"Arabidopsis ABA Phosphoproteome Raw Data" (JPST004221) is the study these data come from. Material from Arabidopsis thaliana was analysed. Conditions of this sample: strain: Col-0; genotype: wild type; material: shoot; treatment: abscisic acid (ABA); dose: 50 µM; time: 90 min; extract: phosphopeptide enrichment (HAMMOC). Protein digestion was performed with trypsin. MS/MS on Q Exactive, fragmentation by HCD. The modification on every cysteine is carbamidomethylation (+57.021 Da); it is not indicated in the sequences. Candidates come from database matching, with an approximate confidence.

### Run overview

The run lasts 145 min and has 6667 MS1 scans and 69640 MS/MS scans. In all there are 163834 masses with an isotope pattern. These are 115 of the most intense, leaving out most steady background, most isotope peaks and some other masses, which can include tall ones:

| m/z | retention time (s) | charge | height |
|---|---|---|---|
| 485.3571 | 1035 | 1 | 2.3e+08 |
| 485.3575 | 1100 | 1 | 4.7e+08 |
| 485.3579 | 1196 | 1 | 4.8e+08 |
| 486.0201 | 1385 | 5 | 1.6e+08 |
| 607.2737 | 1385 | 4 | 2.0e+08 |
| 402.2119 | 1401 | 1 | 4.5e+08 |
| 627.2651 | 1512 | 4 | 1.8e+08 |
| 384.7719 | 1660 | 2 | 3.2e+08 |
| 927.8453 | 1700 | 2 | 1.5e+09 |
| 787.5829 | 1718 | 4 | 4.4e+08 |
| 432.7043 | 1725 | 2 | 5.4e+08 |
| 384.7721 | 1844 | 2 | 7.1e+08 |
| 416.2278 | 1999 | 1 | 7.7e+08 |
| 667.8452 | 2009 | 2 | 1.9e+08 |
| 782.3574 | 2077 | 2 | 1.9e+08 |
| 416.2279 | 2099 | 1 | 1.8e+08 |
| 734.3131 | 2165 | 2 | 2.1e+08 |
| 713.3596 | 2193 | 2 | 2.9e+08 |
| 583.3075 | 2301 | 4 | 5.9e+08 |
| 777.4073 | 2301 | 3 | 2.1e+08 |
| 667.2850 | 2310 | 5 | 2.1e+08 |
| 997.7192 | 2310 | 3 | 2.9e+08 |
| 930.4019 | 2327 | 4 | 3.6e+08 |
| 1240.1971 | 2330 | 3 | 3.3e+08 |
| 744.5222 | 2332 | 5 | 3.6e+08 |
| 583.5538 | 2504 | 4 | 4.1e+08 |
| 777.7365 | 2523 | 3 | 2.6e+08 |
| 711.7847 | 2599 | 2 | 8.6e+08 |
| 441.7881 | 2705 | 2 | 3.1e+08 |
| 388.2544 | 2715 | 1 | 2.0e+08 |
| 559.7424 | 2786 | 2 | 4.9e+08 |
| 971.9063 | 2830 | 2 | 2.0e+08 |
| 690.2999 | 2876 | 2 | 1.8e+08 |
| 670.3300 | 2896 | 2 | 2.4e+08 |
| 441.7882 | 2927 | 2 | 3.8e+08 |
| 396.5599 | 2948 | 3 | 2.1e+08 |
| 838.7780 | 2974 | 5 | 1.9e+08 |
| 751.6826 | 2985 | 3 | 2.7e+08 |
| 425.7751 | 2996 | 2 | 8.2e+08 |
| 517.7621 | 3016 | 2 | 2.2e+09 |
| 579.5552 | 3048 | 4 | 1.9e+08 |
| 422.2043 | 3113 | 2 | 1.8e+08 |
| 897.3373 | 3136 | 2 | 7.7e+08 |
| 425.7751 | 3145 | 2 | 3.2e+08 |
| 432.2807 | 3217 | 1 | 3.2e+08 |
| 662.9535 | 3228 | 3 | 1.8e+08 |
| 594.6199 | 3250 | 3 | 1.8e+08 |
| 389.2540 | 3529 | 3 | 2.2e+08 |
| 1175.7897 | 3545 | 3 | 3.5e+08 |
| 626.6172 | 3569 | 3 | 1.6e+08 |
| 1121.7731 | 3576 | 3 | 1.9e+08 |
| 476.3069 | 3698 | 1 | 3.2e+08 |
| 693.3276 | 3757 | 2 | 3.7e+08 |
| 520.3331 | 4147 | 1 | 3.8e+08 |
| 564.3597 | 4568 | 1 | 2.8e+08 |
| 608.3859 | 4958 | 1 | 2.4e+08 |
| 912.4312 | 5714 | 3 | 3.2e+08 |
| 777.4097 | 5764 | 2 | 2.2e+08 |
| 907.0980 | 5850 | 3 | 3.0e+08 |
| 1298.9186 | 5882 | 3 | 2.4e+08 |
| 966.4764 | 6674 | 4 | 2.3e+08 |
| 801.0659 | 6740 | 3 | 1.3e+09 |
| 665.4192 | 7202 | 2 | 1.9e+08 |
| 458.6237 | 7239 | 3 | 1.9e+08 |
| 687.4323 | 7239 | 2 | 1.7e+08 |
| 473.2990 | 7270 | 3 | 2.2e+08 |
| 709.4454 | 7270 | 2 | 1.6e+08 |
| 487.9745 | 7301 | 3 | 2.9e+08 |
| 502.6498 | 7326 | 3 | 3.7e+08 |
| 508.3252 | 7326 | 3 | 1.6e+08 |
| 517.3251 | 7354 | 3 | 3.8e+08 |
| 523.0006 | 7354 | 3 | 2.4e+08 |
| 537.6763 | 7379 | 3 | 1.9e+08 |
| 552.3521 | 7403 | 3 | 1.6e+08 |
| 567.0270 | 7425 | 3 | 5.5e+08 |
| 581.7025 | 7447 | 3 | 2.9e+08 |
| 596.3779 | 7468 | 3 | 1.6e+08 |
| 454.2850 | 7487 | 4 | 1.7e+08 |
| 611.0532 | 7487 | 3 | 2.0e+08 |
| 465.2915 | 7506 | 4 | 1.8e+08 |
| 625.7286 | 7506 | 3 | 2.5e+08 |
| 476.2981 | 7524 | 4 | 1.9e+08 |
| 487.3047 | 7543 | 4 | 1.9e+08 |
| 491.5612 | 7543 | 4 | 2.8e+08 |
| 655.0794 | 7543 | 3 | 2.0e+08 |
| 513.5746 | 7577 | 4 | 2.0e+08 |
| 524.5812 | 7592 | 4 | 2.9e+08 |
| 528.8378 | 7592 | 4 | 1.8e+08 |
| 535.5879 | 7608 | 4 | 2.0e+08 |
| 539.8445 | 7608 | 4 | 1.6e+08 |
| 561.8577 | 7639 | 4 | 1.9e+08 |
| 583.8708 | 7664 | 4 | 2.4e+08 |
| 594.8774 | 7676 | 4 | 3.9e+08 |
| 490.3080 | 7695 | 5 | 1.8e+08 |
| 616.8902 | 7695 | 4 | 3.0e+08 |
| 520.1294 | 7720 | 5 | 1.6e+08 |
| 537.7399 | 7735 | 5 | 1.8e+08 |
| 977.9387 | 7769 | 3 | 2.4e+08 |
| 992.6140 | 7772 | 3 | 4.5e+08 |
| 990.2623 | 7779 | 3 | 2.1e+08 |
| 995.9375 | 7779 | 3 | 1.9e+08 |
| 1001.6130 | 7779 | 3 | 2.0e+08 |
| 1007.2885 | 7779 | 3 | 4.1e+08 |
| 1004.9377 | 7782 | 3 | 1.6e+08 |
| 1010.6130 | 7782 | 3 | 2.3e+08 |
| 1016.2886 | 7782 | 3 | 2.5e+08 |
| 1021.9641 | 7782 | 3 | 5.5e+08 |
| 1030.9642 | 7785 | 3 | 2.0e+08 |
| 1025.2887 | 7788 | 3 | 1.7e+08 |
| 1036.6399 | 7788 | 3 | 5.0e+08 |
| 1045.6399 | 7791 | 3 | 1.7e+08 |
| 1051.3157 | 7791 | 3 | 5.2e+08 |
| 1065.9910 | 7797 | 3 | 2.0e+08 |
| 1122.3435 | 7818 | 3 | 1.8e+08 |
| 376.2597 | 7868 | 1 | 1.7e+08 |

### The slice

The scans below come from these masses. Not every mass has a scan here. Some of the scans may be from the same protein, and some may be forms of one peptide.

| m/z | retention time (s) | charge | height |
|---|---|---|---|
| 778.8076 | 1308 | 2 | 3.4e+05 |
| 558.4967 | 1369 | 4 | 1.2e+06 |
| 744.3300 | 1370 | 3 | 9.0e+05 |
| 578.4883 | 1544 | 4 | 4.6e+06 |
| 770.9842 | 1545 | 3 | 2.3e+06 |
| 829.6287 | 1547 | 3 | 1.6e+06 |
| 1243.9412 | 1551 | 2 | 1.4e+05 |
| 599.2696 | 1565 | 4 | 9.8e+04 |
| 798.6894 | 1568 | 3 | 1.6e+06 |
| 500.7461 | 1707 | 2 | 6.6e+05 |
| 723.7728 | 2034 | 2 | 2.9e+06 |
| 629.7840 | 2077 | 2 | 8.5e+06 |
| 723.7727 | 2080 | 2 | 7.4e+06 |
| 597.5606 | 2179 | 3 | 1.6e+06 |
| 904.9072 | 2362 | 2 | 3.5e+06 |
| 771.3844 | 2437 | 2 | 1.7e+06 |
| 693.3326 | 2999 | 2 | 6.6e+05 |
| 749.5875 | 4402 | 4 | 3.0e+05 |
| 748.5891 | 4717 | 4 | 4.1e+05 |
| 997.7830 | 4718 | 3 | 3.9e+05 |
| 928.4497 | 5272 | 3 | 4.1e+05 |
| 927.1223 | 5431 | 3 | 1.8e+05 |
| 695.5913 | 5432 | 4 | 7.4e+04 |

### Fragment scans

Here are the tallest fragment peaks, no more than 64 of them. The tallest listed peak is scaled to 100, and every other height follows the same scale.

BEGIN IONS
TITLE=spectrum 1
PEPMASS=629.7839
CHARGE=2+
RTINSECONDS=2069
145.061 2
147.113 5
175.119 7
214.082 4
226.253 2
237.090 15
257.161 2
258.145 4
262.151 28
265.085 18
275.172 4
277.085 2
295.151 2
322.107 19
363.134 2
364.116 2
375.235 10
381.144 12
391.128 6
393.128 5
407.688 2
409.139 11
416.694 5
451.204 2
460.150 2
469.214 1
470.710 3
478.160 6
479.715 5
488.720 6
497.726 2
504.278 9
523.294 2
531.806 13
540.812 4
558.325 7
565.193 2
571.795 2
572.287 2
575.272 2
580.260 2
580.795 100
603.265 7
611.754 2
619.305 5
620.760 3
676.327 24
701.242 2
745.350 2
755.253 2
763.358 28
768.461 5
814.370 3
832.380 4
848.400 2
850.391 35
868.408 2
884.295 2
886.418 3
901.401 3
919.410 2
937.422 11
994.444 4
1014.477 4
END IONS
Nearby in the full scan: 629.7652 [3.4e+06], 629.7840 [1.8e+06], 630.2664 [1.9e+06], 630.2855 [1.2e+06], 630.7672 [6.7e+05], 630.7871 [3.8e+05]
Labelled peaks:
147.11 → y1 +K
275.17 → y2 +Q
558.33 → y5 +PSV
768.46 → y7 +PL
701.24 → b5
257.16 → y2-H2O
258.15 → y2-NH3
393.13 → b3-H3PO4
603.27 → b5-H3PO4
886.42 → b8-H3PO4
1014.48 → b9-H3PO4
580.80 → prec-H3PO4²⁺
Proposed peptide: S(+79.97)RS(+79.97)PLPSVQK
Probability: 90%
Protein: Serine/arginine-rich-splicing factor SR34 (SR34, O22315)

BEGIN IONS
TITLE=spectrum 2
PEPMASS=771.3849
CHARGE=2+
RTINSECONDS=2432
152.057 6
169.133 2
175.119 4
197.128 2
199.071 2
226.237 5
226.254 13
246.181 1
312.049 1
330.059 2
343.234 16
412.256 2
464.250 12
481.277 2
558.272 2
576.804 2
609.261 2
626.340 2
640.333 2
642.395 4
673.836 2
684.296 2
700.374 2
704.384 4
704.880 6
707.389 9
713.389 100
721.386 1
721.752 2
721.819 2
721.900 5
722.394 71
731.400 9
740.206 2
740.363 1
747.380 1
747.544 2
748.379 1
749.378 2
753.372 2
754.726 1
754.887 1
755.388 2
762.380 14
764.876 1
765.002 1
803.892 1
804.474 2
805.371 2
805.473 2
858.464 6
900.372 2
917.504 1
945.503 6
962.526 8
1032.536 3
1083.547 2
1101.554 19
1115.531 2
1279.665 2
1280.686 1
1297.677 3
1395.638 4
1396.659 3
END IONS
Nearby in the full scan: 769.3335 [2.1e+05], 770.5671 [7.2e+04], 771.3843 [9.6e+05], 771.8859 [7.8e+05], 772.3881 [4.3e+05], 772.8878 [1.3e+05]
Labelled peaks:
246.18 → y2 +VK
343.23 → y3 +P
684.30 → y6 +SSS(+79.97)
900.37 → y8 +SE
642.40 → b6
858.46 → b8 +SE
945.50 → b9 +S
1032.54 → b10 +S
1395.64 → b13 +S(+79.97)PV
412.26 → y4-H3PO4
464.25 → b9-H2O²⁺
1101.55 → b11-H3PO4
1297.68 → b13-H3PO4
917.50 → a9
722.39 → prec-H3PO4²⁺
762.38 → prec-H2O²⁺
169.13 → int. PV-CO
197.13 → int. PV
Proposed peptide: RGLTTISESSS(+79.97)PVK
Probability: 98%
Protein: Mechanosensitive ion channel protein 5 (MSL5, Q9LH74)

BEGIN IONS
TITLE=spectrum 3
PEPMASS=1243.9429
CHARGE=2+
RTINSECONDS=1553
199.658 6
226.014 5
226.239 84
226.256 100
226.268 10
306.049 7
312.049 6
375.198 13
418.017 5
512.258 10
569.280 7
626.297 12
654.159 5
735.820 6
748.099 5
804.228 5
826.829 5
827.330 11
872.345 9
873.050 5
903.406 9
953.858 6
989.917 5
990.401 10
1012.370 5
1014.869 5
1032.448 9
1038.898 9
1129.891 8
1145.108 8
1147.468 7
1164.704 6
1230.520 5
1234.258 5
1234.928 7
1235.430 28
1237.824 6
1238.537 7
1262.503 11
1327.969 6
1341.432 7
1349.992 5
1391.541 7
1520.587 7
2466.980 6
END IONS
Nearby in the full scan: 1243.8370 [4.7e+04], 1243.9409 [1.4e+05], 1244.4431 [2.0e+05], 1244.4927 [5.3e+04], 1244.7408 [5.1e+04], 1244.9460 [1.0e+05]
Labelled peaks:
375.20 → y5
512.26 → y6 +H
569.28 → y7 +G
626.30 → y8 +G
903.41 → y11 +GGY
1032.45 → y12 +E
1147.47 → y13 +D
1262.50 → y14 +D
1391.54 → y15 +E
1520.59 → y16 +E
1014.87 → y20²⁺
1129.89 → y22²⁺ +DD
804.23 → b7
1234.93 → prec-H2O²⁺
1235.43 → prec-NH3²⁺
Proposed peptide: NNDDDDDYEEDDEGGYGGHGGGGK
Probability: 99%
Protein: glucan endo-1,3-beta-D-glucosidase (At5g15870, Q9LFT3)

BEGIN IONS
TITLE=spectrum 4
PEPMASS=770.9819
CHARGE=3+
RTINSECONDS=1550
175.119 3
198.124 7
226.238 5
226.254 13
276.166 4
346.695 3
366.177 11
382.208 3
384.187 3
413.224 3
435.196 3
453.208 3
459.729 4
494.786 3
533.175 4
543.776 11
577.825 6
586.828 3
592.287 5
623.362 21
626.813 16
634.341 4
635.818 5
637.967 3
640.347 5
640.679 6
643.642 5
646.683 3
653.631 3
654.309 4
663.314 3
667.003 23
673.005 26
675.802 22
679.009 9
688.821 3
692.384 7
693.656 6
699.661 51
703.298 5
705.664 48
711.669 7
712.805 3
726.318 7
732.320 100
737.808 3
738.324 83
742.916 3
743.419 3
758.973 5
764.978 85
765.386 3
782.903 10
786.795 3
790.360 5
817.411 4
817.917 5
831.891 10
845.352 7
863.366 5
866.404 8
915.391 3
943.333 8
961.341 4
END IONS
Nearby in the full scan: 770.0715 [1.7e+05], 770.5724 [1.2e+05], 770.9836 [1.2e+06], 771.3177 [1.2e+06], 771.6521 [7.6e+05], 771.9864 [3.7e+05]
Labelled peaks:
175.12 → y1 +R
276.17 → y2 +T
413.22 → y3 +H
623.36 → y5 +PI
790.36 → y6 +S(+79.97)
459.73 → y7²⁺ +K
543.78 → y9²⁺ +PA
675.80 → y11²⁺ +PS(+79.97)
831.89 → y14²⁺ +PSK
915.39 → y15²⁺ +S(+79.97)
961.34 → b8
692.38 → y6-H3PO4
346.70 → y6-H3PO4²⁺
494.79 → y9-H3PO4²⁺
626.81 → y11-H3PO4²⁺
782.90 → y14-H3PO4²⁺
866.40 → y15-H3PO4²⁺
384.19 → b4-H3PO4
863.37 → b8-H3PO4
943.33 → b8-H2O
738.32 → prec-H3PO4³⁺
764.98 → prec-H2O³⁺
Proposed peptide: EGS(+79.97)KS(+79.97)PSKPS(+79.97)PAKS(+79.97)PIHTR
Probability: 95%
Protein: Serine/arginine-rich-splicing factor SR34 (SR34, O22315)

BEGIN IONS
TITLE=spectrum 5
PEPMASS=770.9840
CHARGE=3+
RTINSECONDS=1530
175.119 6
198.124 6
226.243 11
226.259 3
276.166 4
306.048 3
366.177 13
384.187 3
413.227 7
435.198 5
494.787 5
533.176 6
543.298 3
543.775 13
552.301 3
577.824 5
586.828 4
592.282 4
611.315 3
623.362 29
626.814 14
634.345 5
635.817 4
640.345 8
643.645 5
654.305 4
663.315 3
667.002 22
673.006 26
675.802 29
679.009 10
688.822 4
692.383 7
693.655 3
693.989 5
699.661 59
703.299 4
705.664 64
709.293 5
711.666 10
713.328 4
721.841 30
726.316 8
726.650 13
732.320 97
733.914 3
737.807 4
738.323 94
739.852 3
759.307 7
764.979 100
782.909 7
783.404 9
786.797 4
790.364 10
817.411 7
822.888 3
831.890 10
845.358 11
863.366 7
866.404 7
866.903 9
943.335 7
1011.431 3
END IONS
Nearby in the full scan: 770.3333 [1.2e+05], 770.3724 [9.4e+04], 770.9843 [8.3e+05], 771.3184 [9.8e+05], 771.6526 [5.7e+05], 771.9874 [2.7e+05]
The same precursor as scan 4 and at about the same time. The peaks in common include scan 4's y1, y2, y3, y5, y6, y9²⁺, y11²⁺ and y14²⁺.
Labelled peaks:
175.12 → y1 +R
276.17 → y2 +T
413.23 → y3 +H
623.36 → y5 +PI
790.36 → y6 +S(+79.97)
543.78 → y9²⁺ +PAK
675.80 → y11²⁺ +PS(+79.97)
739.85 → y12²⁺ +K
831.89 → y14²⁺ +PS
692.38 → y6-H3PO4
494.79 → y9-H3PO4²⁺
626.81 → y11-H3PO4²⁺
782.91 → y14-H3PO4²⁺
822.89 → y14-H2O²⁺
866.40 → y15-H3PO4²⁺
384.19 → b4-H3PO4
863.37 → b8-H3PO4
943.34 → b8-H2O
738.32 → prec-H3PO4³⁺
764.98 → prec-H2O³⁺
783.40 → y14-H3PO4²⁺ isotope
866.90 → y15-H3PO4²⁺ isotope
Proposed peptide: EGS(+79.97)KS(+79.97)PSKPS(+79.97)PAKS(+79.97)PIHTR
Probability: 90%
Protein: Serine/arginine-rich-splicing factor SR34 (SR34, O22315)

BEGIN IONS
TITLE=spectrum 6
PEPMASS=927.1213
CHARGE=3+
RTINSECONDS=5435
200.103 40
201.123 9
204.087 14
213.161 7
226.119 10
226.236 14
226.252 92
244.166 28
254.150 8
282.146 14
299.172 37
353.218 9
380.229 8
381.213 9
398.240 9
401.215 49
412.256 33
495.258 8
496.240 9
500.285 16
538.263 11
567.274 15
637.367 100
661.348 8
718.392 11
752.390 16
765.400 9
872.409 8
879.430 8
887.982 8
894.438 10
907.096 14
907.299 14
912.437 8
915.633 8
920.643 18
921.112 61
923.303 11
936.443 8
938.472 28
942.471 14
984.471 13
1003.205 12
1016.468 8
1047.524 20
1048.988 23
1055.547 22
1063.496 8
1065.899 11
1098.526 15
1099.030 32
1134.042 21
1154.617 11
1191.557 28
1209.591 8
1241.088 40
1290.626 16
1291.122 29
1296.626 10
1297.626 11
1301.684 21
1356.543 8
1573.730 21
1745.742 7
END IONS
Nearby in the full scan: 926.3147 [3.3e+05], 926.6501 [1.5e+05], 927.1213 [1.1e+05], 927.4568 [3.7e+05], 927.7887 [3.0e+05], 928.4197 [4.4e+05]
Labelled peaks:
244.17 → y2 +PK
412.26 → y4 +PA
637.37 → y6 +PQ
752.39 → y7 +D
938.47 → y8 +W
1209.59 → y11 +GDV
1296.63 → y12 +S
1573.73 → y15 +GGY
912.44 → y17²⁺ +HI
984.47 → y19²⁺ +SG
1048.99 → y20²⁺ +E
1098.53 → y21²⁺ +V
1134.04 → y22²⁺ +A
1191.56 → y23²⁺ +D
1241.09 → y24²⁺ +V
1290.63 → y25²⁺ +V
200.10 → b2 +QA
299.17 → b3 +V
398.24 → b4 +V
282.15 → b3-NH3
380.23 → b4-H2O
381.21 → b4-NH3
495.26 → b5-H2O
496.24 → b5-NH3
567.27 → b6-NH3
538.26 → b11-H2O²⁺
921.11 → prec-H2O³⁺
226.12 → int. PQ
1099.03 → y21²⁺ isotope
1291.12 → y25²⁺ isotope
1297.63 → y12 isotope
Proposed peptide: QAVVDAVESGHIGGYSGDVWDPQPAPK
Probability: 99%
Protein: Formate dehydrogenase, chloroplastic/mitochondrial (FDH1, Q9S7E4)

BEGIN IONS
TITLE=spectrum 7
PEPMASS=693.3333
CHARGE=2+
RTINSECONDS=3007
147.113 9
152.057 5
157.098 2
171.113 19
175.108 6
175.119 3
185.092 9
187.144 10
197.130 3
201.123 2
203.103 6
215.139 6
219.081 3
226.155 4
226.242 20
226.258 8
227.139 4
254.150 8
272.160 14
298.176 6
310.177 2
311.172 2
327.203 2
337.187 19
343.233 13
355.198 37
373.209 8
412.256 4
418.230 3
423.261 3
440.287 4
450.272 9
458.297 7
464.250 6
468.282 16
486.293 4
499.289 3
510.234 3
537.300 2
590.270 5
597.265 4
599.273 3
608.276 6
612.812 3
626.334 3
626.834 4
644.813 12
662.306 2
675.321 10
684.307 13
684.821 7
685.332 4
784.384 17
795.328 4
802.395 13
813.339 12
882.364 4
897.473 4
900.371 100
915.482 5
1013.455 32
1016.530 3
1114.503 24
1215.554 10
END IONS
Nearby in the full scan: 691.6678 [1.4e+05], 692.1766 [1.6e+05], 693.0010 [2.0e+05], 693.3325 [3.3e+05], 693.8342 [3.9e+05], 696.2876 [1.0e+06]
Against scan 2, the neutral mass is about 156.10 Da lighter. Shared peaks include that scan's y3 and y8. Moved by the same mass: scan 2's b6 to 486.29 (b5 here).
Labelled peaks:
147.11 → y1 +K
343.23 → y3 +PV
510.23 → y4 +S(+79.97)
597.27 → y5 +S
813.34 → y7 +ES
900.37 → y8 +S
1013.46 → y9 +I
1114.50 → y10 +T
1215.55 → y11 +T
608.28 → y11²⁺
171.11 → b2 +GL
272.16 → b3 +T
373.21 → b4 +T
486.29 → b5 +I
412.26 → y4-H3PO4
499.29 → y5-H3PO4
795.33 → y7-H2O
802.40 → y8-H3PO4
882.36 → y8-H2O
915.48 → y9-H3PO4
1016.53 → y10-H3PO4
599.27 → y11-H2O²⁺
254.15 → b3-H2O
355.20 → b4-H2O
468.28 → b5-H2O
458.30 → a5
684.82 → prec-NH3²⁺
175.11 → int. TT-CO
185.09 → int. TT-H2O
187.14 → int. LT-CO
197.13 → int. PV
201.12 → int. IS
203.10 → int. TT
215.14 → int. LT
Proposed peptide: GLTTISESSS(+79.97)PVK
Probability: 98%
Protein: Mechanosensitive ion channel protein 5 (MSL5, Q9LH74)

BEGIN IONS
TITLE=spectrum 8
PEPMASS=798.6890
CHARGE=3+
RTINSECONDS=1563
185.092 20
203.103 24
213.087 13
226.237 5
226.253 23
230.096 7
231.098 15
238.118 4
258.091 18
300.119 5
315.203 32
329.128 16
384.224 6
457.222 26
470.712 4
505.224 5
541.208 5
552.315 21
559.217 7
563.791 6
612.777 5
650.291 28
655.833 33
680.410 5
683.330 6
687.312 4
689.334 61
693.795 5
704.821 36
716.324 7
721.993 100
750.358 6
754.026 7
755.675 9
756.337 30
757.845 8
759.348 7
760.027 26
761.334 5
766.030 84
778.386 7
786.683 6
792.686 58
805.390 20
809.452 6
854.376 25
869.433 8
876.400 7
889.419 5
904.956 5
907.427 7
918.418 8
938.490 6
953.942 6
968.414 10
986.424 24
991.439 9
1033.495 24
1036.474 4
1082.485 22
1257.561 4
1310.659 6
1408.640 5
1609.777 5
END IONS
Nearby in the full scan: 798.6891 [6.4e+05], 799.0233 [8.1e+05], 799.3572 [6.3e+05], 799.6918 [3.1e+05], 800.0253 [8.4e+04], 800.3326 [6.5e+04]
Labelled peaks:
315.20 → y3 +PAK
650.29 → y6 +PAS(+79.97)
778.39 → y7 +K
907.43 → y8 +E
1036.47 → y9 +E
612.78 → y11²⁺ +ST
1408.64 → y13 +PS
704.82 → y13²⁺
854.38 → y16²⁺ +PSD
918.42 → y17²⁺ +K
953.94 → y18²⁺ +A
1082.49 → y20²⁺ +PC
721.99 → y20³⁺
755.68 → y21³⁺ +T
231.10 → b2 +ET
559.22 → b5 +PCA
687.31 → b6 +K
986.42 → b9 +PSD
384.22 → y4-H3PO4
552.32 → y6-H3PO4
680.41 → y7-H3PO4
809.45 → y8-H3PO4
889.42 → y8-H2O
938.49 → y9-H3PO4
563.79 → y11-H3PO4²⁺
1310.66 → y13-H3PO4
655.83 → y13-H3PO4²⁺
1609.78 → y16-H3PO4
805.39 → y16-H3PO4²⁺
869.43 → y17-H3PO4²⁺
904.96 → y18-H3PO4²⁺
1033.50 → y20-H3PO4²⁺
213.09 → b2-H2O
541.21 → b5-H2O
968.41 → b9-H2O
991.44 → b19-H3PO4²⁺
203.10 → a2
766.03 → prec-H3PO4³⁺
792.69 → prec-H2O³⁺
185.09 → int. PS
230.10 → int. PC-CO
258.09 → int. PC
300.12 → int. PSD
329.13 → int. PCA
457.22 → int. PCAK
Proposed peptide: ETPCAKPSDPSSTEEKPAS(+79.97)PAK
Probability: 99%
Protein: HIT-type domain-containing protein (AXX17_At4g33160, A0A178V0K0)

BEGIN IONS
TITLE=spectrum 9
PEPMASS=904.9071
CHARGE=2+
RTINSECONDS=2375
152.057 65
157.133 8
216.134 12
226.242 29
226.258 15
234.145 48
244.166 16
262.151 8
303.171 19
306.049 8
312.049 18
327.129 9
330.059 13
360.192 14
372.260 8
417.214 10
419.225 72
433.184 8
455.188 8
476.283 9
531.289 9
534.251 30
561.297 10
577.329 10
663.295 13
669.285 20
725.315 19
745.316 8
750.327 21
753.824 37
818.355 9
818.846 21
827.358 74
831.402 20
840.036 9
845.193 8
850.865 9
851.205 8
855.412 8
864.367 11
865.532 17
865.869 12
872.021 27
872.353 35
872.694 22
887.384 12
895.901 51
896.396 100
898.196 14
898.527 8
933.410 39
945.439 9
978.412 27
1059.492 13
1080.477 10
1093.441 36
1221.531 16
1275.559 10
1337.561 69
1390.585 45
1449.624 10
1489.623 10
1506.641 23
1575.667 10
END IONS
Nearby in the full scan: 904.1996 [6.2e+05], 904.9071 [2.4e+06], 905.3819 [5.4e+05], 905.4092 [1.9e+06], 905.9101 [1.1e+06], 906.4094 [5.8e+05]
Labelled peaks: -
Proposed peptide: unassigned

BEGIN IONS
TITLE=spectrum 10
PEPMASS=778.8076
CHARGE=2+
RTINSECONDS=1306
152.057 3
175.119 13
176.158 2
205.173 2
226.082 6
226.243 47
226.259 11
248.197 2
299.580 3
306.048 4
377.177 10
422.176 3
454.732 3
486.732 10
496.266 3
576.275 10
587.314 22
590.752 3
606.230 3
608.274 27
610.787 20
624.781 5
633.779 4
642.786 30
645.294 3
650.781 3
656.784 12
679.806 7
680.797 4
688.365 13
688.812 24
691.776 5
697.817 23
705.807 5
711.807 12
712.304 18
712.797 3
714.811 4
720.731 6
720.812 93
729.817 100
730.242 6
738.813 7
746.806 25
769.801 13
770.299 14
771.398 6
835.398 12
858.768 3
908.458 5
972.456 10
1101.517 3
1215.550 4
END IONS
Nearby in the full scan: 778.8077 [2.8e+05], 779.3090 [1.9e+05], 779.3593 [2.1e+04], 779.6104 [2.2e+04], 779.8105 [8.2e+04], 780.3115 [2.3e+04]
Labelled peaks:
175.12 → y1 +R
377.18 → y3 +SD
587.31 → y5 +PI
688.37 → y6 +T
835.40 → y7 +M(+15.99)
972.46 → y8 +H
486.73 → y8²⁺
1215.55 → y10 +NE
608.27 → y10²⁺
691.78 → y11²⁺ +S(+79.97)
771.40 → y7-CH4SO
908.46 → y8-CH4SO
454.73 → y8-CH4SO²⁺
576.28 → y10-CH4SO²⁺
642.79 → y11-H3PO4²⁺
729.82 → prec-H3PO4²⁺
746.81 → prec-CH4SO²⁺
769.80 → prec-H2O²⁺
770.30 → prec-NH3²⁺
Proposed peptide: SSS(+79.97)NEHM(+15.99)TPISDR
Probability: 95%
Protein: Protein CURLY FLAG LEAF 1 (CFL1, Q5HZ54)

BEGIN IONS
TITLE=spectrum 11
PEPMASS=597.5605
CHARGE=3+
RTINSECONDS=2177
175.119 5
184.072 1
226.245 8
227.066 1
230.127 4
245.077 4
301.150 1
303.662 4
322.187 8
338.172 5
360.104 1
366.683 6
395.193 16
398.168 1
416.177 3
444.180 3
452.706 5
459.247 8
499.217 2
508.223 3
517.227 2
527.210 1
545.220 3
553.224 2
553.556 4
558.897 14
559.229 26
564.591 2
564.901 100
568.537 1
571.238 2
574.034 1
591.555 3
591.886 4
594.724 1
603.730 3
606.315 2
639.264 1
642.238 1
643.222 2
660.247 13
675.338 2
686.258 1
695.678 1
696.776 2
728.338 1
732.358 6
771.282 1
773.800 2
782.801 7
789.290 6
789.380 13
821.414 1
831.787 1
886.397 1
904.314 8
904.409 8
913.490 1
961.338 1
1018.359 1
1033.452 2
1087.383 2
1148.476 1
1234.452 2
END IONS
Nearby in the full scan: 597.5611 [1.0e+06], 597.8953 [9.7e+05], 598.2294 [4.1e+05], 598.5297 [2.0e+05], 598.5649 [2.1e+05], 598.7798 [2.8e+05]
Labelled peaks:
175.12 → y1 +R
322.19 → y2 +F
459.25 → y3 +H
230.13 → y3²⁺
606.32 → y4 +F
303.66 → y4²⁺
444.18 → y7²⁺ +GGS(+79.97)
831.79 → y14²⁺
301.15 → b3 +KGD
416.18 → b4 +D
545.22 → b5 +E
660.25 → b6 +D
789.29 → b7 +E
904.31 → b8 +D
961.34 → b9 +G
1018.36 → b10 +G
675.34 → y5-H3PO4
338.17 → y5-H3PO4²⁺
732.36 → y6-H3PO4
366.68 → y6-H3PO4²⁺
789.38 → y7-H3PO4
395.19 → y7-H3PO4²⁺
904.41 → y8-H3PO4
452.71 → y8-H3PO4²⁺
1033.45 → y9-H3PO4
517.23 → y9-H3PO4²⁺
1148.48 → y10-H3PO4
639.26 → y11-H3PO4²⁺
696.78 → y12-H3PO4²⁺
782.80 → y14-H3PO4²⁺
398.17 → b4-H2O
527.21 → b5-H2O
642.24 → b6-H2O
643.22 → b6-NH3
771.28 → b7-H2O
1087.38 → b11-H3PO4
1234.45 → b12-H3PO4
686.26 → b13-H3PO4²⁺
564.90 → prec-H3PO4³⁺
591.56 → prec-H2O³⁺
591.89 → prec-NH3³⁺
227.07 → int. DE-H2O
245.08 → int. DE
360.10 → int. DDE
Proposed peptide: KGDDEDEDGGS(+79.97)FHFR
Probability: 99%
Protein: Mechanosensitive ion channel protein 5 (MSL5, Q9LH74)

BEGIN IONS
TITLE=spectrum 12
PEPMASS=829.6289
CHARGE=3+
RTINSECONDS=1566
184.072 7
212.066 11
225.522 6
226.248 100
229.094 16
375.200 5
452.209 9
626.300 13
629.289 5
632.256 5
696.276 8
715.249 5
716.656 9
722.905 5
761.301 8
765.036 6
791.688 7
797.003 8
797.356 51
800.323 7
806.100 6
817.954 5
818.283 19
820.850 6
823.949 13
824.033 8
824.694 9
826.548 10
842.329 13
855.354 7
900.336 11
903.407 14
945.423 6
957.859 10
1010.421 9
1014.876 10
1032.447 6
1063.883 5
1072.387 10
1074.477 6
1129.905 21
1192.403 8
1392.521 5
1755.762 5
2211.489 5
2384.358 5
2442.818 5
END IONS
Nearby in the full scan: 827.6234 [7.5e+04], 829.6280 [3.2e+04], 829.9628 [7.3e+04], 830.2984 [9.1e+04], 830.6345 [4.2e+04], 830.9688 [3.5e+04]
The same neutral mass as scan 3, at another charge and at about the same time. Shared peaks include that scan's y5, y8, y11, y12, y20²⁺ and y22²⁺.
Labelled peaks:
375.20 → y5
626.30 → y8 +GGH
903.41 → y11 +GGY
452.21 → y11²⁺
1032.45 → y12 +E
696.28 → y15²⁺ +EDD
842.33 → y17²⁺ +YE
1014.88 → y20²⁺ +DDD
1072.39 → y21²⁺ +D
1129.91 → y22²⁺ +D
229.09 → b2 +NN
1063.88 → y21-NH3²⁺
212.07 → b2-NH3
823.95 → prec-NH3³⁺
Proposed peptide: NNDDDDDYEEDDEGGYGGHGGGGK
Probability: 90%
Protein: glucan endo-1,3-beta-D-glucosidase (At5g15870, Q9LFT3)

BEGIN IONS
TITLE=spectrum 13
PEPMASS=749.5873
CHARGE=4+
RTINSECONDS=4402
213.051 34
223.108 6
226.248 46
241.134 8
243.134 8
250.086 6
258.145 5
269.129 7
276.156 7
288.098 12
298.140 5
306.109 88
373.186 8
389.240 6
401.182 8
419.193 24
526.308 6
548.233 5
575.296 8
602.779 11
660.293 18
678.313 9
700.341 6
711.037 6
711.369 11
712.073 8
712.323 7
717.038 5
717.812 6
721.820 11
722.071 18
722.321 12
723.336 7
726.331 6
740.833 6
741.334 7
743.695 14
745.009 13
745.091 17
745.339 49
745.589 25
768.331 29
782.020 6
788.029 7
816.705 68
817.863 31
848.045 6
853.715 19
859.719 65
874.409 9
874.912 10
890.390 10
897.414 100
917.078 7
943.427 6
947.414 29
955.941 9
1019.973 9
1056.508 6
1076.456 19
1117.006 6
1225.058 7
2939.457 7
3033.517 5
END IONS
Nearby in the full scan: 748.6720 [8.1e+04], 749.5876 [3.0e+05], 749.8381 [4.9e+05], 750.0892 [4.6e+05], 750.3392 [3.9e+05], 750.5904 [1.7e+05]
Labelled peaks:
276.16 → y2 +EK
389.24 → y3 +L
678.31 → y5 +CE
890.39 → y7 +PD
947.41 → y8 +G
1076.46 → y9 +E
602.78 → y10²⁺ +K
660.29 → y11²⁺ +D
717.81 → y12²⁺ +D
768.33 → y13²⁺ +T
817.86 → y14²⁺ +V
874.41 → y15²⁺ +I
955.94 → y16²⁺ +Y
1019.97 → y17²⁺ +Q
1117.01 → y19²⁺ +GH
745.01 → y19³⁺
816.71 → y21³⁺ +SQ
859.72 → y22³⁺ +E
897.41 → y23³⁺ +L
306.11 → b2 +DW(+3.99)
419.19 → b3 +L
548.23 → b4 +E
258.15 → y2-H2O
288.10 → b2-H2O
401.18 → b3-H2O
745.09 → prec-H2O⁴⁺
243.13 → int. LE
745.34 → prec-H2O⁴⁺ isotope
745.59 → prec-H2O⁴⁺ 2nd isotope
874.91 → y15²⁺ isotope
Proposed peptide: DW(+3.99)LESQGHQYIVTDDKEGPDCELEK
Probability: 90%
Protein: Formate dehydrogenase, chloroplastic/mitochondrial (FDH1, Q9S7E4)

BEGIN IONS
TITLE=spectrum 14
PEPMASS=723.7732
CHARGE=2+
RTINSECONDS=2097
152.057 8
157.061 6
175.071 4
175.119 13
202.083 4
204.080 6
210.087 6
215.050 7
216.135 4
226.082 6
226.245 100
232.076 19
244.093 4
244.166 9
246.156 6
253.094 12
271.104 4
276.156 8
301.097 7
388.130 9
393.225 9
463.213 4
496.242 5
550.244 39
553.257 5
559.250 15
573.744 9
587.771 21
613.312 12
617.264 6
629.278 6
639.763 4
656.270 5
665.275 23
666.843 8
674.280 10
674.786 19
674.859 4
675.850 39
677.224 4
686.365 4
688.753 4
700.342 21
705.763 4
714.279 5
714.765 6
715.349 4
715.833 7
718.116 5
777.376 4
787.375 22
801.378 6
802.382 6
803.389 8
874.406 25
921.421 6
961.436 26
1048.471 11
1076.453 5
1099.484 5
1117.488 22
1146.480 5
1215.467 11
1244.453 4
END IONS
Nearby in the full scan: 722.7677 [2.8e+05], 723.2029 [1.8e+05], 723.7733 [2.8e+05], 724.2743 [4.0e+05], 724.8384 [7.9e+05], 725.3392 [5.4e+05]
Labelled peaks:
175.12 → y1 +R
246.16 → y2 +A
393.23 → y3 +F
613.31 → y5 +GY
700.34 → y6 +S
787.38 → y7 +S
874.41 → y8 +S
961.44 → y9 +S
1048.47 → y10 +S
1215.47 → y11 +S(+79.97)
232.08 → b2 +AC
1117.49 → y11-H3PO4
559.25 → y11-H3PO4²⁺
301.10 → b3-H3PO4
388.13 → b4-H3PO4
204.08 → a2
674.79 → prec-H3PO4²⁺
714.77 → prec-H2O²⁺
Proposed peptide: ACS(+79.97)SSSSSGYFAR
Probability: 95%
Protein: Formate dehydrogenase, chloroplastic/mitochondrial (FDH1, Q9S7E4)

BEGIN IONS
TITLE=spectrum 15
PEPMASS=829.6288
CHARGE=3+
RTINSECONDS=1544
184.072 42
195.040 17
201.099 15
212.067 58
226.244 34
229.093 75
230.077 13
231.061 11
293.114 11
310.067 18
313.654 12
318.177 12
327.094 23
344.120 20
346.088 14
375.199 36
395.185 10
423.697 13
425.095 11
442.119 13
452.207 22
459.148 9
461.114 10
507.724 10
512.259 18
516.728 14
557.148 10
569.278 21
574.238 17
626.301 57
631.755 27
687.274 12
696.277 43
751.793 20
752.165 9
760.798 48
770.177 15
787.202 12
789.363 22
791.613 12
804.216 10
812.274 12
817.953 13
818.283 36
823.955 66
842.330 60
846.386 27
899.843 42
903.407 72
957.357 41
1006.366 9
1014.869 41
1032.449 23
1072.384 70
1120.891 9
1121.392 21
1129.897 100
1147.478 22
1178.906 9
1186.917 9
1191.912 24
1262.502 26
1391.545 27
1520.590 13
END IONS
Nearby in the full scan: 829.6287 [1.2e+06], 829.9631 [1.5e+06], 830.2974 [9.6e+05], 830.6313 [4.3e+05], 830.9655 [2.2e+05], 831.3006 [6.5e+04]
The same precursor as scan 12 and at about the same time. The peaks in common include scan 12's y11, y11²⁺, y12, y15²⁺, y17²⁺, y20²⁺, y21²⁺ and y22²⁺.
Labelled peaks:
318.18 → y4
375.20 → y5 +G
512.26 → y6 +H
569.28 → y7 +G
626.30 → y8 +G
313.65 → y8²⁺
789.36 → y9 +Y
395.19 → y9²⁺
846.39 → y10 +G
423.70 → y10²⁺
903.41 → y11 +G
452.21 → y11²⁺
1032.45 → y12 +E
516.73 → y12²⁺
1147.48 → y13 +D
574.24 → y13²⁺
1262.50 → y14 +D
631.76 → y14²⁺
1391.55 → y15 +E
696.28 → y15²⁺
1520.59 → y16 +E
760.80 → y16²⁺
842.33 → y17²⁺ +Y
899.84 → y18²⁺ +D
957.36 → y19²⁺ +D
1014.87 → y20²⁺ +D
1072.38 → y21²⁺ +D
1129.90 → y22²⁺ +D
1186.92 → y23²⁺ +N
791.61 → y23³⁺
229.09 → b2 +NN
344.12 → b3 +D
459.15 → b4 +D
507.72 → y12-H2O²⁺
687.27 → y15-H2O²⁺
751.79 → y16-H2O²⁺
1006.37 → y20-NH3²⁺
1120.89 → y22-H2O²⁺
1121.39 → y22-NH3²⁺
212.07 → b2-NH3
327.09 → b3-NH3
442.12 → b4-NH3
557.15 → b5-NH3
787.20 → b7-NH3
201.10 → a2
823.96 → prec-NH3³⁺
230.08 → int. ND
231.06 → int. DD
293.11 → int. YE
346.09 → int. DDD
461.11 → int. DDDD
Proposed peptide: NNDDDDDYEEDDEGGYGGHGGGGK
Probability: 99%
Protein: glucan endo-1,3-beta-D-glucosidase (At5g15870, Q9LFT3)

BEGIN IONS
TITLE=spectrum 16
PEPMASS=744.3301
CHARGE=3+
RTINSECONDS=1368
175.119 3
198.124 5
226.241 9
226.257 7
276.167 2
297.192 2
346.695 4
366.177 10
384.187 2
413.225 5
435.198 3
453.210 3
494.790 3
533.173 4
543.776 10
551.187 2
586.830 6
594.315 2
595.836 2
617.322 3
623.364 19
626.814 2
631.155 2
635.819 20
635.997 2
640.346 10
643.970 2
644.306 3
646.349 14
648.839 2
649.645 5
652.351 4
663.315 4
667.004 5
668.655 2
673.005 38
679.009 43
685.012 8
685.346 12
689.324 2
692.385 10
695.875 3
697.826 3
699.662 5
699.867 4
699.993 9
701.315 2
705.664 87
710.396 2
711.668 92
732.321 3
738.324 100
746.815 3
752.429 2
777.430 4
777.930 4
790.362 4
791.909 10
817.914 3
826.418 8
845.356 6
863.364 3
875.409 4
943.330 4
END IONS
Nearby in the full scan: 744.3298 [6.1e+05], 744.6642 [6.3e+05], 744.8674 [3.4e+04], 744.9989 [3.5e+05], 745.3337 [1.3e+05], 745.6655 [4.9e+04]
Against scan 4, the neutral mass is about 79.96 Da lighter. The peaks in common include that scan's y1, y2, y3, y5, y6 and y9²⁺. Moved by the same mass, divided by the ion's charge: that scan's y11²⁺ to 635.82, y14²⁺ to 791.91, y15²⁺ to 875.41.
Labelled peaks:
175.12 → y1 +R
276.17 → y2 +T
413.23 → y3 +H
623.36 → y5 +PI
790.36 → y6 +S(+79.97)
543.78 → y9²⁺ +PAK
635.82 → y11²⁺ +PS
699.87 → y12²⁺ +K
791.91 → y14²⁺ +PS
875.41 → y15²⁺ +S(+79.97)
701.32 → y18³⁺ +GS(+79.97)K
692.39 → y6-H3PO4
346.70 → y6-H3PO4²⁺
494.79 → y9-H3PO4²⁺
586.83 → y11-H3PO4²⁺
626.81 → y11-H2O²⁺
826.42 → y15-H3PO4²⁺
384.19 → b4-H3PO4
551.19 → b5-H3PO4
631.16 → b5-H2O
863.36 → b8-H3PO4
943.33 → b8-H2O
711.67 → prec-H3PO4³⁺
738.32 → prec-H2O³⁺
297.19 → int. PAK
Proposed peptide: EGS(+79.97)KS(+79.97)PSKPSPAKS(+79.97)PIHTR
Probability: 95%
Protein: Serine/arginine-rich-splicing factor SR34 (SR34, O22315)

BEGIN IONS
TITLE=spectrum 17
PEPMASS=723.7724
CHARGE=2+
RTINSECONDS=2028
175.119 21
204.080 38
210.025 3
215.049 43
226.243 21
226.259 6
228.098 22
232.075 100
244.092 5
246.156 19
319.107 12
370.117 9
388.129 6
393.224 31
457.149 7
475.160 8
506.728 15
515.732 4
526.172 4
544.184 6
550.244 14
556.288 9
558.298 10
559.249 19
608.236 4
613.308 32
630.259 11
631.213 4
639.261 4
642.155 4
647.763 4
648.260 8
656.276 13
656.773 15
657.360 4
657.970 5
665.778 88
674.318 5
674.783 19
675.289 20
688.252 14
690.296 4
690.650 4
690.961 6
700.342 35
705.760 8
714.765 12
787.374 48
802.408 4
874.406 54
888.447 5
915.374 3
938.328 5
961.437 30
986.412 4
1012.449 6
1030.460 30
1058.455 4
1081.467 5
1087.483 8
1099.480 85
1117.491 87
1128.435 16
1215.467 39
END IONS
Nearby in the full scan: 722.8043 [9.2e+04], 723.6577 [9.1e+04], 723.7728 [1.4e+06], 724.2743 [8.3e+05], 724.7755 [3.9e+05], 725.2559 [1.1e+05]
The same precursor as scan 14. A modification may sit on another residue here, which would move the fragments between the two sites. Recurring here: that scan's y2, y3, y5, y6, y7, y8, y9 and y11.
Labelled peaks:
175.12 → y1 +R
246.16 → y2 +A
393.22 → y3 +F
556.29 → y4 +Y
613.31 → y5 +G
700.34 → y6 +S
787.37 → y7 +S
874.41 → y8 +S
961.44 → y9 +S
1128.44 → y10 +S(+79.97)
1215.47 → y11 +S
608.24 → y11²⁺
688.25 → y12²⁺ +C
232.08 → b2 +AC
319.11 → b3 +S
1030.46 → y10-H3PO4
515.73 → y10-H3PO4²⁺
1117.49 → y11-H3PO4
559.25 → y11-H3PO4²⁺
639.26 → y12-H3PO4²⁺
388.13 → b4-H3PO4
475.16 → b5-H3PO4
642.16 → b6-H2O
204.08 → a2
674.78 → prec-H3PO4²⁺
714.77 → prec-H2O²⁺
675.29 → prec-H3PO4²⁺ isotope
Proposed peptide: ACSS(+79.97)SSSSGYFAR
Probability: 99%
Protein: Formate dehydrogenase, chloroplastic/mitochondrial (FDH1, Q9S7E4)

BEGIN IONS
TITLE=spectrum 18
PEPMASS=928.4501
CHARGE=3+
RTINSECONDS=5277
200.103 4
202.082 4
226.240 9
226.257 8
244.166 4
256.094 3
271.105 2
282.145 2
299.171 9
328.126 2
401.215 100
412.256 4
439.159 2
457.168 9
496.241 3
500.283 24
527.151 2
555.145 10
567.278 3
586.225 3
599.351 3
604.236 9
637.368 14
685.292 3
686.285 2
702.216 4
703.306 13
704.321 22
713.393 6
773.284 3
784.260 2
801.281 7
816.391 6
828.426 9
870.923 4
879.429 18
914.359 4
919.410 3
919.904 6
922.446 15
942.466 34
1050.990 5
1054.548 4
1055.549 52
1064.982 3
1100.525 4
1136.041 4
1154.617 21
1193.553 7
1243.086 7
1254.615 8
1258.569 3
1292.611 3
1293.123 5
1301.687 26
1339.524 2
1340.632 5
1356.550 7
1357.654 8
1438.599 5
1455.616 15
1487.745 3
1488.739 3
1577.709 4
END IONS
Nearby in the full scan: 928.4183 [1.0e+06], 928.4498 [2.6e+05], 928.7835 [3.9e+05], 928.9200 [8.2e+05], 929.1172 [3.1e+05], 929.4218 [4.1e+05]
Labelled peaks:
244.17 → y2 +PK
412.26 → y4 +PA
637.37 → y6 +PQ
942.47 → y8 +W(+3.99)D
1050.99 → y20²⁺
1100.53 → y21²⁺ +V
1136.04 → y22²⁺ +A
1193.55 → y23²⁺ +D
1243.09 → y24²⁺ +V
1292.61 → y25²⁺ +V
200.10 → b2 +QA
299.17 → b3 +V
282.15 → b3-NH3
496.24 → b5-NH3
567.28 → b6-NH3
1064.98 → b21-H2O²⁺
922.45 → prec-H2O³⁺
1293.12 → y25²⁺ isotope
Proposed peptide: QAVVDAVESGHIGGYSGDVW(+3.99)DPQPAPK
Probability: 40%
Protein: Formate dehydrogenase, chloroplastic/mitochondrial (FDH1, Q9S7E4), if the peptide is right

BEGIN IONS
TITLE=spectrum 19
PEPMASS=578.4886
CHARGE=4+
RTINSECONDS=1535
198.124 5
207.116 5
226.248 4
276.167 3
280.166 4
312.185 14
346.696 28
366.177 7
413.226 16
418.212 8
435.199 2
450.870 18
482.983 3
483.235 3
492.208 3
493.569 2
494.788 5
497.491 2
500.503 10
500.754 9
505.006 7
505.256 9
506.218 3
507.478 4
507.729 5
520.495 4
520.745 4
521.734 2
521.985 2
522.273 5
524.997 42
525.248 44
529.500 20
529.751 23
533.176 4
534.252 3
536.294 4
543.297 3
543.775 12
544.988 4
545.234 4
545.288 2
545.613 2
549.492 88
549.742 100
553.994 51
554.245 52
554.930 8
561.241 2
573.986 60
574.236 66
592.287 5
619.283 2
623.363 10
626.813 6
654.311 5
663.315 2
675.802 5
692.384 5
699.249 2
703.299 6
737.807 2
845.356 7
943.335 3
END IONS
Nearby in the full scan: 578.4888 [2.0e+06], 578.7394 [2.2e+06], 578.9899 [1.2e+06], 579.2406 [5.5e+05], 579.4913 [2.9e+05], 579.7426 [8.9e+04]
Labelled peaks:
276.17 → y2 +TR
413.23 → y3 +H
207.12 → y3²⁺
623.36 → y5 +PI
312.19 → y5²⁺
543.78 → y9²⁺
675.80 → y11²⁺ +PS(+79.97)
450.87 → y11³⁺
493.57 → y12³⁺ +K
554.93 → y14³⁺ +PS
692.38 → y6-H3PO4
346.70 → y6-H3PO4²⁺
494.79 → y9-H3PO4²⁺
626.81 → y11-H3PO4²⁺
943.34 → b8-H2O
553.99 → prec-H3PO4⁴⁺
573.99 → prec-H2O⁴⁺
574.24 → prec-NH3⁴⁺
561.24 → int. PS(+79.97)PAK
554.25 → prec-H3PO4⁴⁺ isotope
Proposed peptide: EGS(+79.97)KS(+79.97)PSKPS(+79.97)PAKS(+79.97)PIHTR
Probability: 50%
Not ruled out: EGSKS(+79.97)PS(+79.97)KPS(+79.97)PAKS(+79.97)PIHTR, probability 30%; EGS(+79.97)KSPS(+79.97)KPS(+79.97)PAKS(+79.97)PIHTR, probability 10%
The site of the modification is ambiguous.
Protein: Serine/arginine-rich-splicing factor SR34 (SR34, O22315)

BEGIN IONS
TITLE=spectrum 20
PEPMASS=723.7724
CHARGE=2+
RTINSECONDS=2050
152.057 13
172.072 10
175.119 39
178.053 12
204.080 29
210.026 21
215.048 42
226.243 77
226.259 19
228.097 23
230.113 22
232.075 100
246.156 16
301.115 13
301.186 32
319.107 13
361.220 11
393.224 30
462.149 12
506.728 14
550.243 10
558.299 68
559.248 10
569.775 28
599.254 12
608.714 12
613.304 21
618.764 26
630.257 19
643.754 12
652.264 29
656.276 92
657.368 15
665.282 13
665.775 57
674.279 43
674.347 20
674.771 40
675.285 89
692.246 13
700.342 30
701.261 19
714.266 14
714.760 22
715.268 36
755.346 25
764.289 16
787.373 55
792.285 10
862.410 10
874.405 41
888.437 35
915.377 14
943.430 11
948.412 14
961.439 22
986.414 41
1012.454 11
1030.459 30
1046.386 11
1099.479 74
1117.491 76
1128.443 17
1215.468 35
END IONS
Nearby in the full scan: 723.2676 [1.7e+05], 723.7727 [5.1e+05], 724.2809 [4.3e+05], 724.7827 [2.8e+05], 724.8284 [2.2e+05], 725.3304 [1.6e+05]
The same precursor as scan 17 and at about the same time. Recurring here: scan 17's y3, y5, y6, y7, y8, y9, y10 and y11.
Labelled peaks:
175.12 → y1 +R
246.16 → y2 +A
393.22 → y3 +F
613.30 → y5 +GY
700.34 → y6 +S
787.37 → y7 +S
874.41 → y8 +S
961.44 → y9 +S
1128.44 → y10 +S(+79.97)
1215.47 → y11 +S
232.08 → b2 +AC
319.11 → b3 +S
943.43 → y9-H2O
1030.46 → y10-H3PO4
1117.49 → y11-H3PO4
559.25 → y11-H3PO4²⁺
204.08 → a2
714.76 → prec-H2O²⁺
715.27 → prec-H2O²⁺ isotope
Proposed peptide: ACSS(+79.97)SSSSGYFAR
Probability: 85%
Not ruled out: ACSSS(+79.97)SSSGYFAR, probability 10%
The site of the modification is ambiguous.
Protein: Formate dehydrogenase, chloroplastic/mitochondrial (FDH1, Q9S7E4)

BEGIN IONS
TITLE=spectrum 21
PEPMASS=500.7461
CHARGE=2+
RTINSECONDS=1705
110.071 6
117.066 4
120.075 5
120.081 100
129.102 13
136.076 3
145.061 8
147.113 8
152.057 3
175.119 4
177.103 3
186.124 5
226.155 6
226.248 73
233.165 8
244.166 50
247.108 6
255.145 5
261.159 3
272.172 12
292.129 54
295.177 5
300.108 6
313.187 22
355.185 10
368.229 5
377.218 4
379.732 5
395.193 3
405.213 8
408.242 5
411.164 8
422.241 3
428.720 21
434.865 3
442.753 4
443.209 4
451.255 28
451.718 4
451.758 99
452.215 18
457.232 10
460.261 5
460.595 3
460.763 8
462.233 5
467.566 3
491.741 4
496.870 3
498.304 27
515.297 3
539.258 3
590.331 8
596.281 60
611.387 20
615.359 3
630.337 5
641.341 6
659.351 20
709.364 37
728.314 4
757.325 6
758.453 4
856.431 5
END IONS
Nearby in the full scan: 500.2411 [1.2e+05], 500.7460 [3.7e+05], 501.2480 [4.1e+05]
Labelled peaks:
147.11 → y1 +K
244.17 → y2 +P
411.16 → y3 +S(+79.97)
539.26 → y4 +K
596.28 → y5 +G
709.36 → y6 +L
355.19 → y6²⁺
856.43 → y7 +F
428.72 → y7²⁺
457.23 → y8²⁺ +G
145.06 → b2 +SG
292.13 → b3 +F
405.21 → b4 +L
462.23 → b5 +G
590.33 → b6 +K
757.33 → b7 +S(+79.97)
129.10 → y1-H2O
226.16 → y2-H2O
313.19 → y3-H3PO4
498.30 → y5-H3PO4
611.39 → y6-H3PO4
758.45 → y7-H3PO4
379.73 → y7-H3PO4²⁺
408.24 → y8-H3PO4²⁺
659.35 → b7-H3PO4
117.07 → a2
377.22 → a4
451.76 → prec-H3PO4²⁺
491.74 → prec-H2O²⁺
186.12 → int. GK
233.17 → int. FL-CO
261.16 → int. FL
120.08 → F immonium
Proposed peptide: SGFLGKS(+79.97)PK
Probability: 99%
Protein: Mechanosensitive ion channel protein 5 (MSL5, Q9LH74)

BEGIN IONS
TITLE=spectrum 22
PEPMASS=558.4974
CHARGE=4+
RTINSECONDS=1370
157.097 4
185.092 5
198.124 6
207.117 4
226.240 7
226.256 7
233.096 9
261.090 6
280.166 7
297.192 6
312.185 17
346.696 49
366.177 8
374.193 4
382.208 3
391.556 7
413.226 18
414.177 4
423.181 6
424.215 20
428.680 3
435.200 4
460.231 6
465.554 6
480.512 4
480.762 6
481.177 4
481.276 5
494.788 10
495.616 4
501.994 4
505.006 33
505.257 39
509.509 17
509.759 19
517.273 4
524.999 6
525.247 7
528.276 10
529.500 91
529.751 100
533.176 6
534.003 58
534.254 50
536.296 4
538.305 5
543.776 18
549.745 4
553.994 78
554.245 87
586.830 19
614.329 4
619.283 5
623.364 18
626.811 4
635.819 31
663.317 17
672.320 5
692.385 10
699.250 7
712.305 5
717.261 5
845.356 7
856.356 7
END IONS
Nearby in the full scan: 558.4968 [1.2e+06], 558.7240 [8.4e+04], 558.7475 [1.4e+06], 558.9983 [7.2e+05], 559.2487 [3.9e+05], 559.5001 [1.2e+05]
Labelled peaks:
413.23 → y3 +HTR
207.12 → y3²⁺
623.36 → y5 +PI
312.19 → y5²⁺
543.78 → y9²⁺
635.82 → y11²⁺ +PS
424.22 → y11³⁺
528.28 → y14³⁺ +PSK
481.18 → b8²⁺
692.39 → y6-H3PO4
346.70 → y6-H3PO4²⁺
494.79 → y9-H3PO4²⁺
538.31 → y10-H3PO4²⁺
586.83 → y11-H3PO4²⁺
626.81 → y11-H2O²⁺
672.32 → b13-H3PO4²⁺
712.31 → b13-H2O²⁺
534.00 → prec-H3PO4⁴⁺
553.99 → prec-H2O⁴⁺
554.25 → prec-NH3⁴⁺
157.10 → int. PS-CO
185.09 → int. PS
297.19 → int. PAK
481.28 → int. PSPAK
534.25 → prec-H3PO4⁴⁺ isotope
Proposed peptide: EGS(+79.97)KS(+79.97)PSKPSPAKS(+79.97)PIHTR
Probability: 45%
Not ruled out: EGSKS(+79.97)PS(+79.97)KPSPAKS(+79.97)PIHTR, probability 30%; EGS(+79.97)KSPS(+79.97)KPSPAKS(+79.97)PIHTR, probability 10%
The site of the modification is ambiguous.
Protein: Serine/arginine-rich-splicing factor SR34 (SR34, O22315)

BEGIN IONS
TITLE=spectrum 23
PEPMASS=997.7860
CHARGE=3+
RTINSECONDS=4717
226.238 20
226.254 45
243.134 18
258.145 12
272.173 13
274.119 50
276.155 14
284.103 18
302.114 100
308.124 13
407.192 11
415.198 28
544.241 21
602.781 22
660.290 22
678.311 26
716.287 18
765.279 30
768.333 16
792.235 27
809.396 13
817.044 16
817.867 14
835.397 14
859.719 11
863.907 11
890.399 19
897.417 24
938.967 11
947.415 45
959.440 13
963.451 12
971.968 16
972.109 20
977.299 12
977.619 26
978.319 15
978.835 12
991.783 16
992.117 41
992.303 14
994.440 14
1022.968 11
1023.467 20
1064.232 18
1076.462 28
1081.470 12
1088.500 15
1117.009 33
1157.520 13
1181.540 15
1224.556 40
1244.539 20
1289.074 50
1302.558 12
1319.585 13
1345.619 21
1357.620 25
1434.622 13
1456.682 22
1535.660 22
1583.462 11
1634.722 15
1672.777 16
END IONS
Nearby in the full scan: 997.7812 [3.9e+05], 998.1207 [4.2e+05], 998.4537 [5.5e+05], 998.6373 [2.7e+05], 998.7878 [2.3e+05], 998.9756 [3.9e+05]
Against scan 13, the neutral mass is about 3.98 Da lighter. The peaks in common include that scan's y9, y10²⁺, y11²⁺, y13²⁺, y14²⁺, y19²⁺, y22³⁺ and y23³⁺. Shifted by that mass: that scan's b3 to 415.20, b4 to 544.24.
Labelled peaks:
276.16 → y2 +EK
678.31 → y5 +CEL
890.40 → y7 +PD
947.42 → y8 +G
1076.46 → y9 +E
602.78 → y10²⁺ +K
1319.59 → y11 +D
660.29 → y11²⁺
1434.62 → y12 +D
1535.66 → y13 +T
768.33 → y13²⁺
1634.72 → y14 +V
817.87 → y14²⁺
1088.50 → y18²⁺
1117.01 → y19²⁺ +G
1224.56 → y21²⁺ +SQ
1289.07 → y22²⁺ +E
859.72 → y22³⁺
1345.62 → y23²⁺ +L
897.42 → y23³⁺
959.44 → y24³⁺ +W
302.11 → b2 +DW
415.20 → b3 +L
544.24 → b4 +E
1081.47 → b9
1244.54 → b10 +Y
1357.62 → b11 +I
1456.68 → b12 +V
1672.78 → b14 +TD
1022.97 → b17²⁺ +DKE
1157.52 → b20²⁺ +GPD
258.15 → y2-H2O
1302.56 → y11-NH3
284.10 → b2-H2O
274.12 → a2
991.78 → prec-H2O³⁺
992.12 → prec-NH3³⁺
243.13 → int. LE
1023.47 → b17²⁺ isotope
Proposed peptide: DWLESQGHQYIVTDDKEGPDCELEK
Probability: 99%
Protein: Formate dehydrogenase, chloroplastic/mitochondrial (FDH1, Q9S7E4)

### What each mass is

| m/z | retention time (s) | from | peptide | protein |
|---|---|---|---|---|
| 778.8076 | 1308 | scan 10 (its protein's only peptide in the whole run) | SSS(+79.97)NEHM(+15.99)TPISDR | CFL1 (rests on one peptide) |
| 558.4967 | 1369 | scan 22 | EGS(+79.97)KS(+79.97)PSKPSPAKS(+79.97)PIHTR (site uncertain) | SR34 |
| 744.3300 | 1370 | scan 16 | EGS(+79.97)KS(+79.97)PSKPSPAKS(+79.97)PIHTR | SR34 |
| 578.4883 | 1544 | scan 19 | EGS(+79.97)KS(+79.97)PSKPS(+79.97)PAKS(+79.97)PIHTR (site uncertain) | SR34 |
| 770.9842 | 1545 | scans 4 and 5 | EGS(+79.97)KS(+79.97)PSKPS(+79.97)PAKS(+79.97)PIHTR | SR34 |
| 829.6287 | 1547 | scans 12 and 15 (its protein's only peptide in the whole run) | NNDDDDDYEEDDEGGYGGHGGGGK | glucan endo-1,3-beta-D-glucosidase (Q9LFT3) (rests on one peptide) |
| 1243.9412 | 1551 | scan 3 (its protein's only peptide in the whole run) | NNDDDDDYEEDDEGGYGGHGGGGK | glucan endo-1,3-beta-D-glucosidase (Q9LFT3) (rests on one peptide) |
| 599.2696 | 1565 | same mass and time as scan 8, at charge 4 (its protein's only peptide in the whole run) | ETPCAKPSDPSSTEEKPAS(+79.97)PAK | HIT-type domain-containing protein (A0A178V0K0) (rests on one peptide) |
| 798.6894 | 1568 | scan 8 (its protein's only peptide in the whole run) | ETPCAKPSDPSSTEEKPAS(+79.97)PAK | HIT-type domain-containing protein (A0A178V0K0) (rests on one peptide) |
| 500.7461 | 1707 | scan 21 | SGFLGKS(+79.97)PK | MSL5 |
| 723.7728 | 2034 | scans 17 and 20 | ACSS(+79.97)SSSSGYFAR | FDH1 |
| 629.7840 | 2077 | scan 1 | S(+79.97)RS(+79.97)PLPSVQK | SR34 |
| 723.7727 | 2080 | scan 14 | ACS(+79.97)SSSSSGYFAR | FDH1 |
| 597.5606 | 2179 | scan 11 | KGDDEDEDGGS(+79.97)FHFR | MSL5 |
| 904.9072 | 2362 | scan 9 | unknown | - |
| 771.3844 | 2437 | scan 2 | RGLTTISESSS(+79.97)PVK | MSL5 |
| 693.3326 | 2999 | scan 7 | GLTTISESSS(+79.97)PVK | MSL5 |
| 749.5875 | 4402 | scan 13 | DW(+3.99)LESQGHQYIVTDDKEGPDCELEK | FDH1 |
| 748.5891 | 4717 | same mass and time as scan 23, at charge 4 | DWLESQGHQYIVTDDKEGPDCELEK | FDH1 |
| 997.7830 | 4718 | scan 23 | DWLESQGHQYIVTDDKEGPDCELEK | FDH1 |
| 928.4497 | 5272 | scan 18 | QAVVDAVESGHIGGYSGDVW(+3.99)DPQPAPK (only a guess) | FDH1, if the peptide is right |
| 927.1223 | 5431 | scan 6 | QAVVDAVESGHIGGYSGDVWDPQPAPK | FDH1 |
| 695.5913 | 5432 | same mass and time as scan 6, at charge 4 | QAVVDAVESGHIGGYSGDVWDPQPAPK | FDH1 |

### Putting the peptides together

- Scans 1, 4, 5, 16, 19 and 22: 2 peptides of Serine/arginine-rich-splicing factor SR34 (SR34, O22315). These scans cover residues 271-299 of its 303 residues.
- Scans 2, 7, 11 and 21: 4 peptides of Mechanosensitive ion channel protein 5 (MSL5, Q9LH74). These scans cover residues 57-71, 133-146 and 225-233 of its 881 residues.
- Scans 6, 13, 14, 17, 20 and 23: 3 peptides of Formate dehydrogenase, chloroplastic/mitochondrial (FDH1, Q9S7E4). These scans cover residues 13-25, 67-91 and 297-323 of its 384 residues. Scan 18 may belong here too.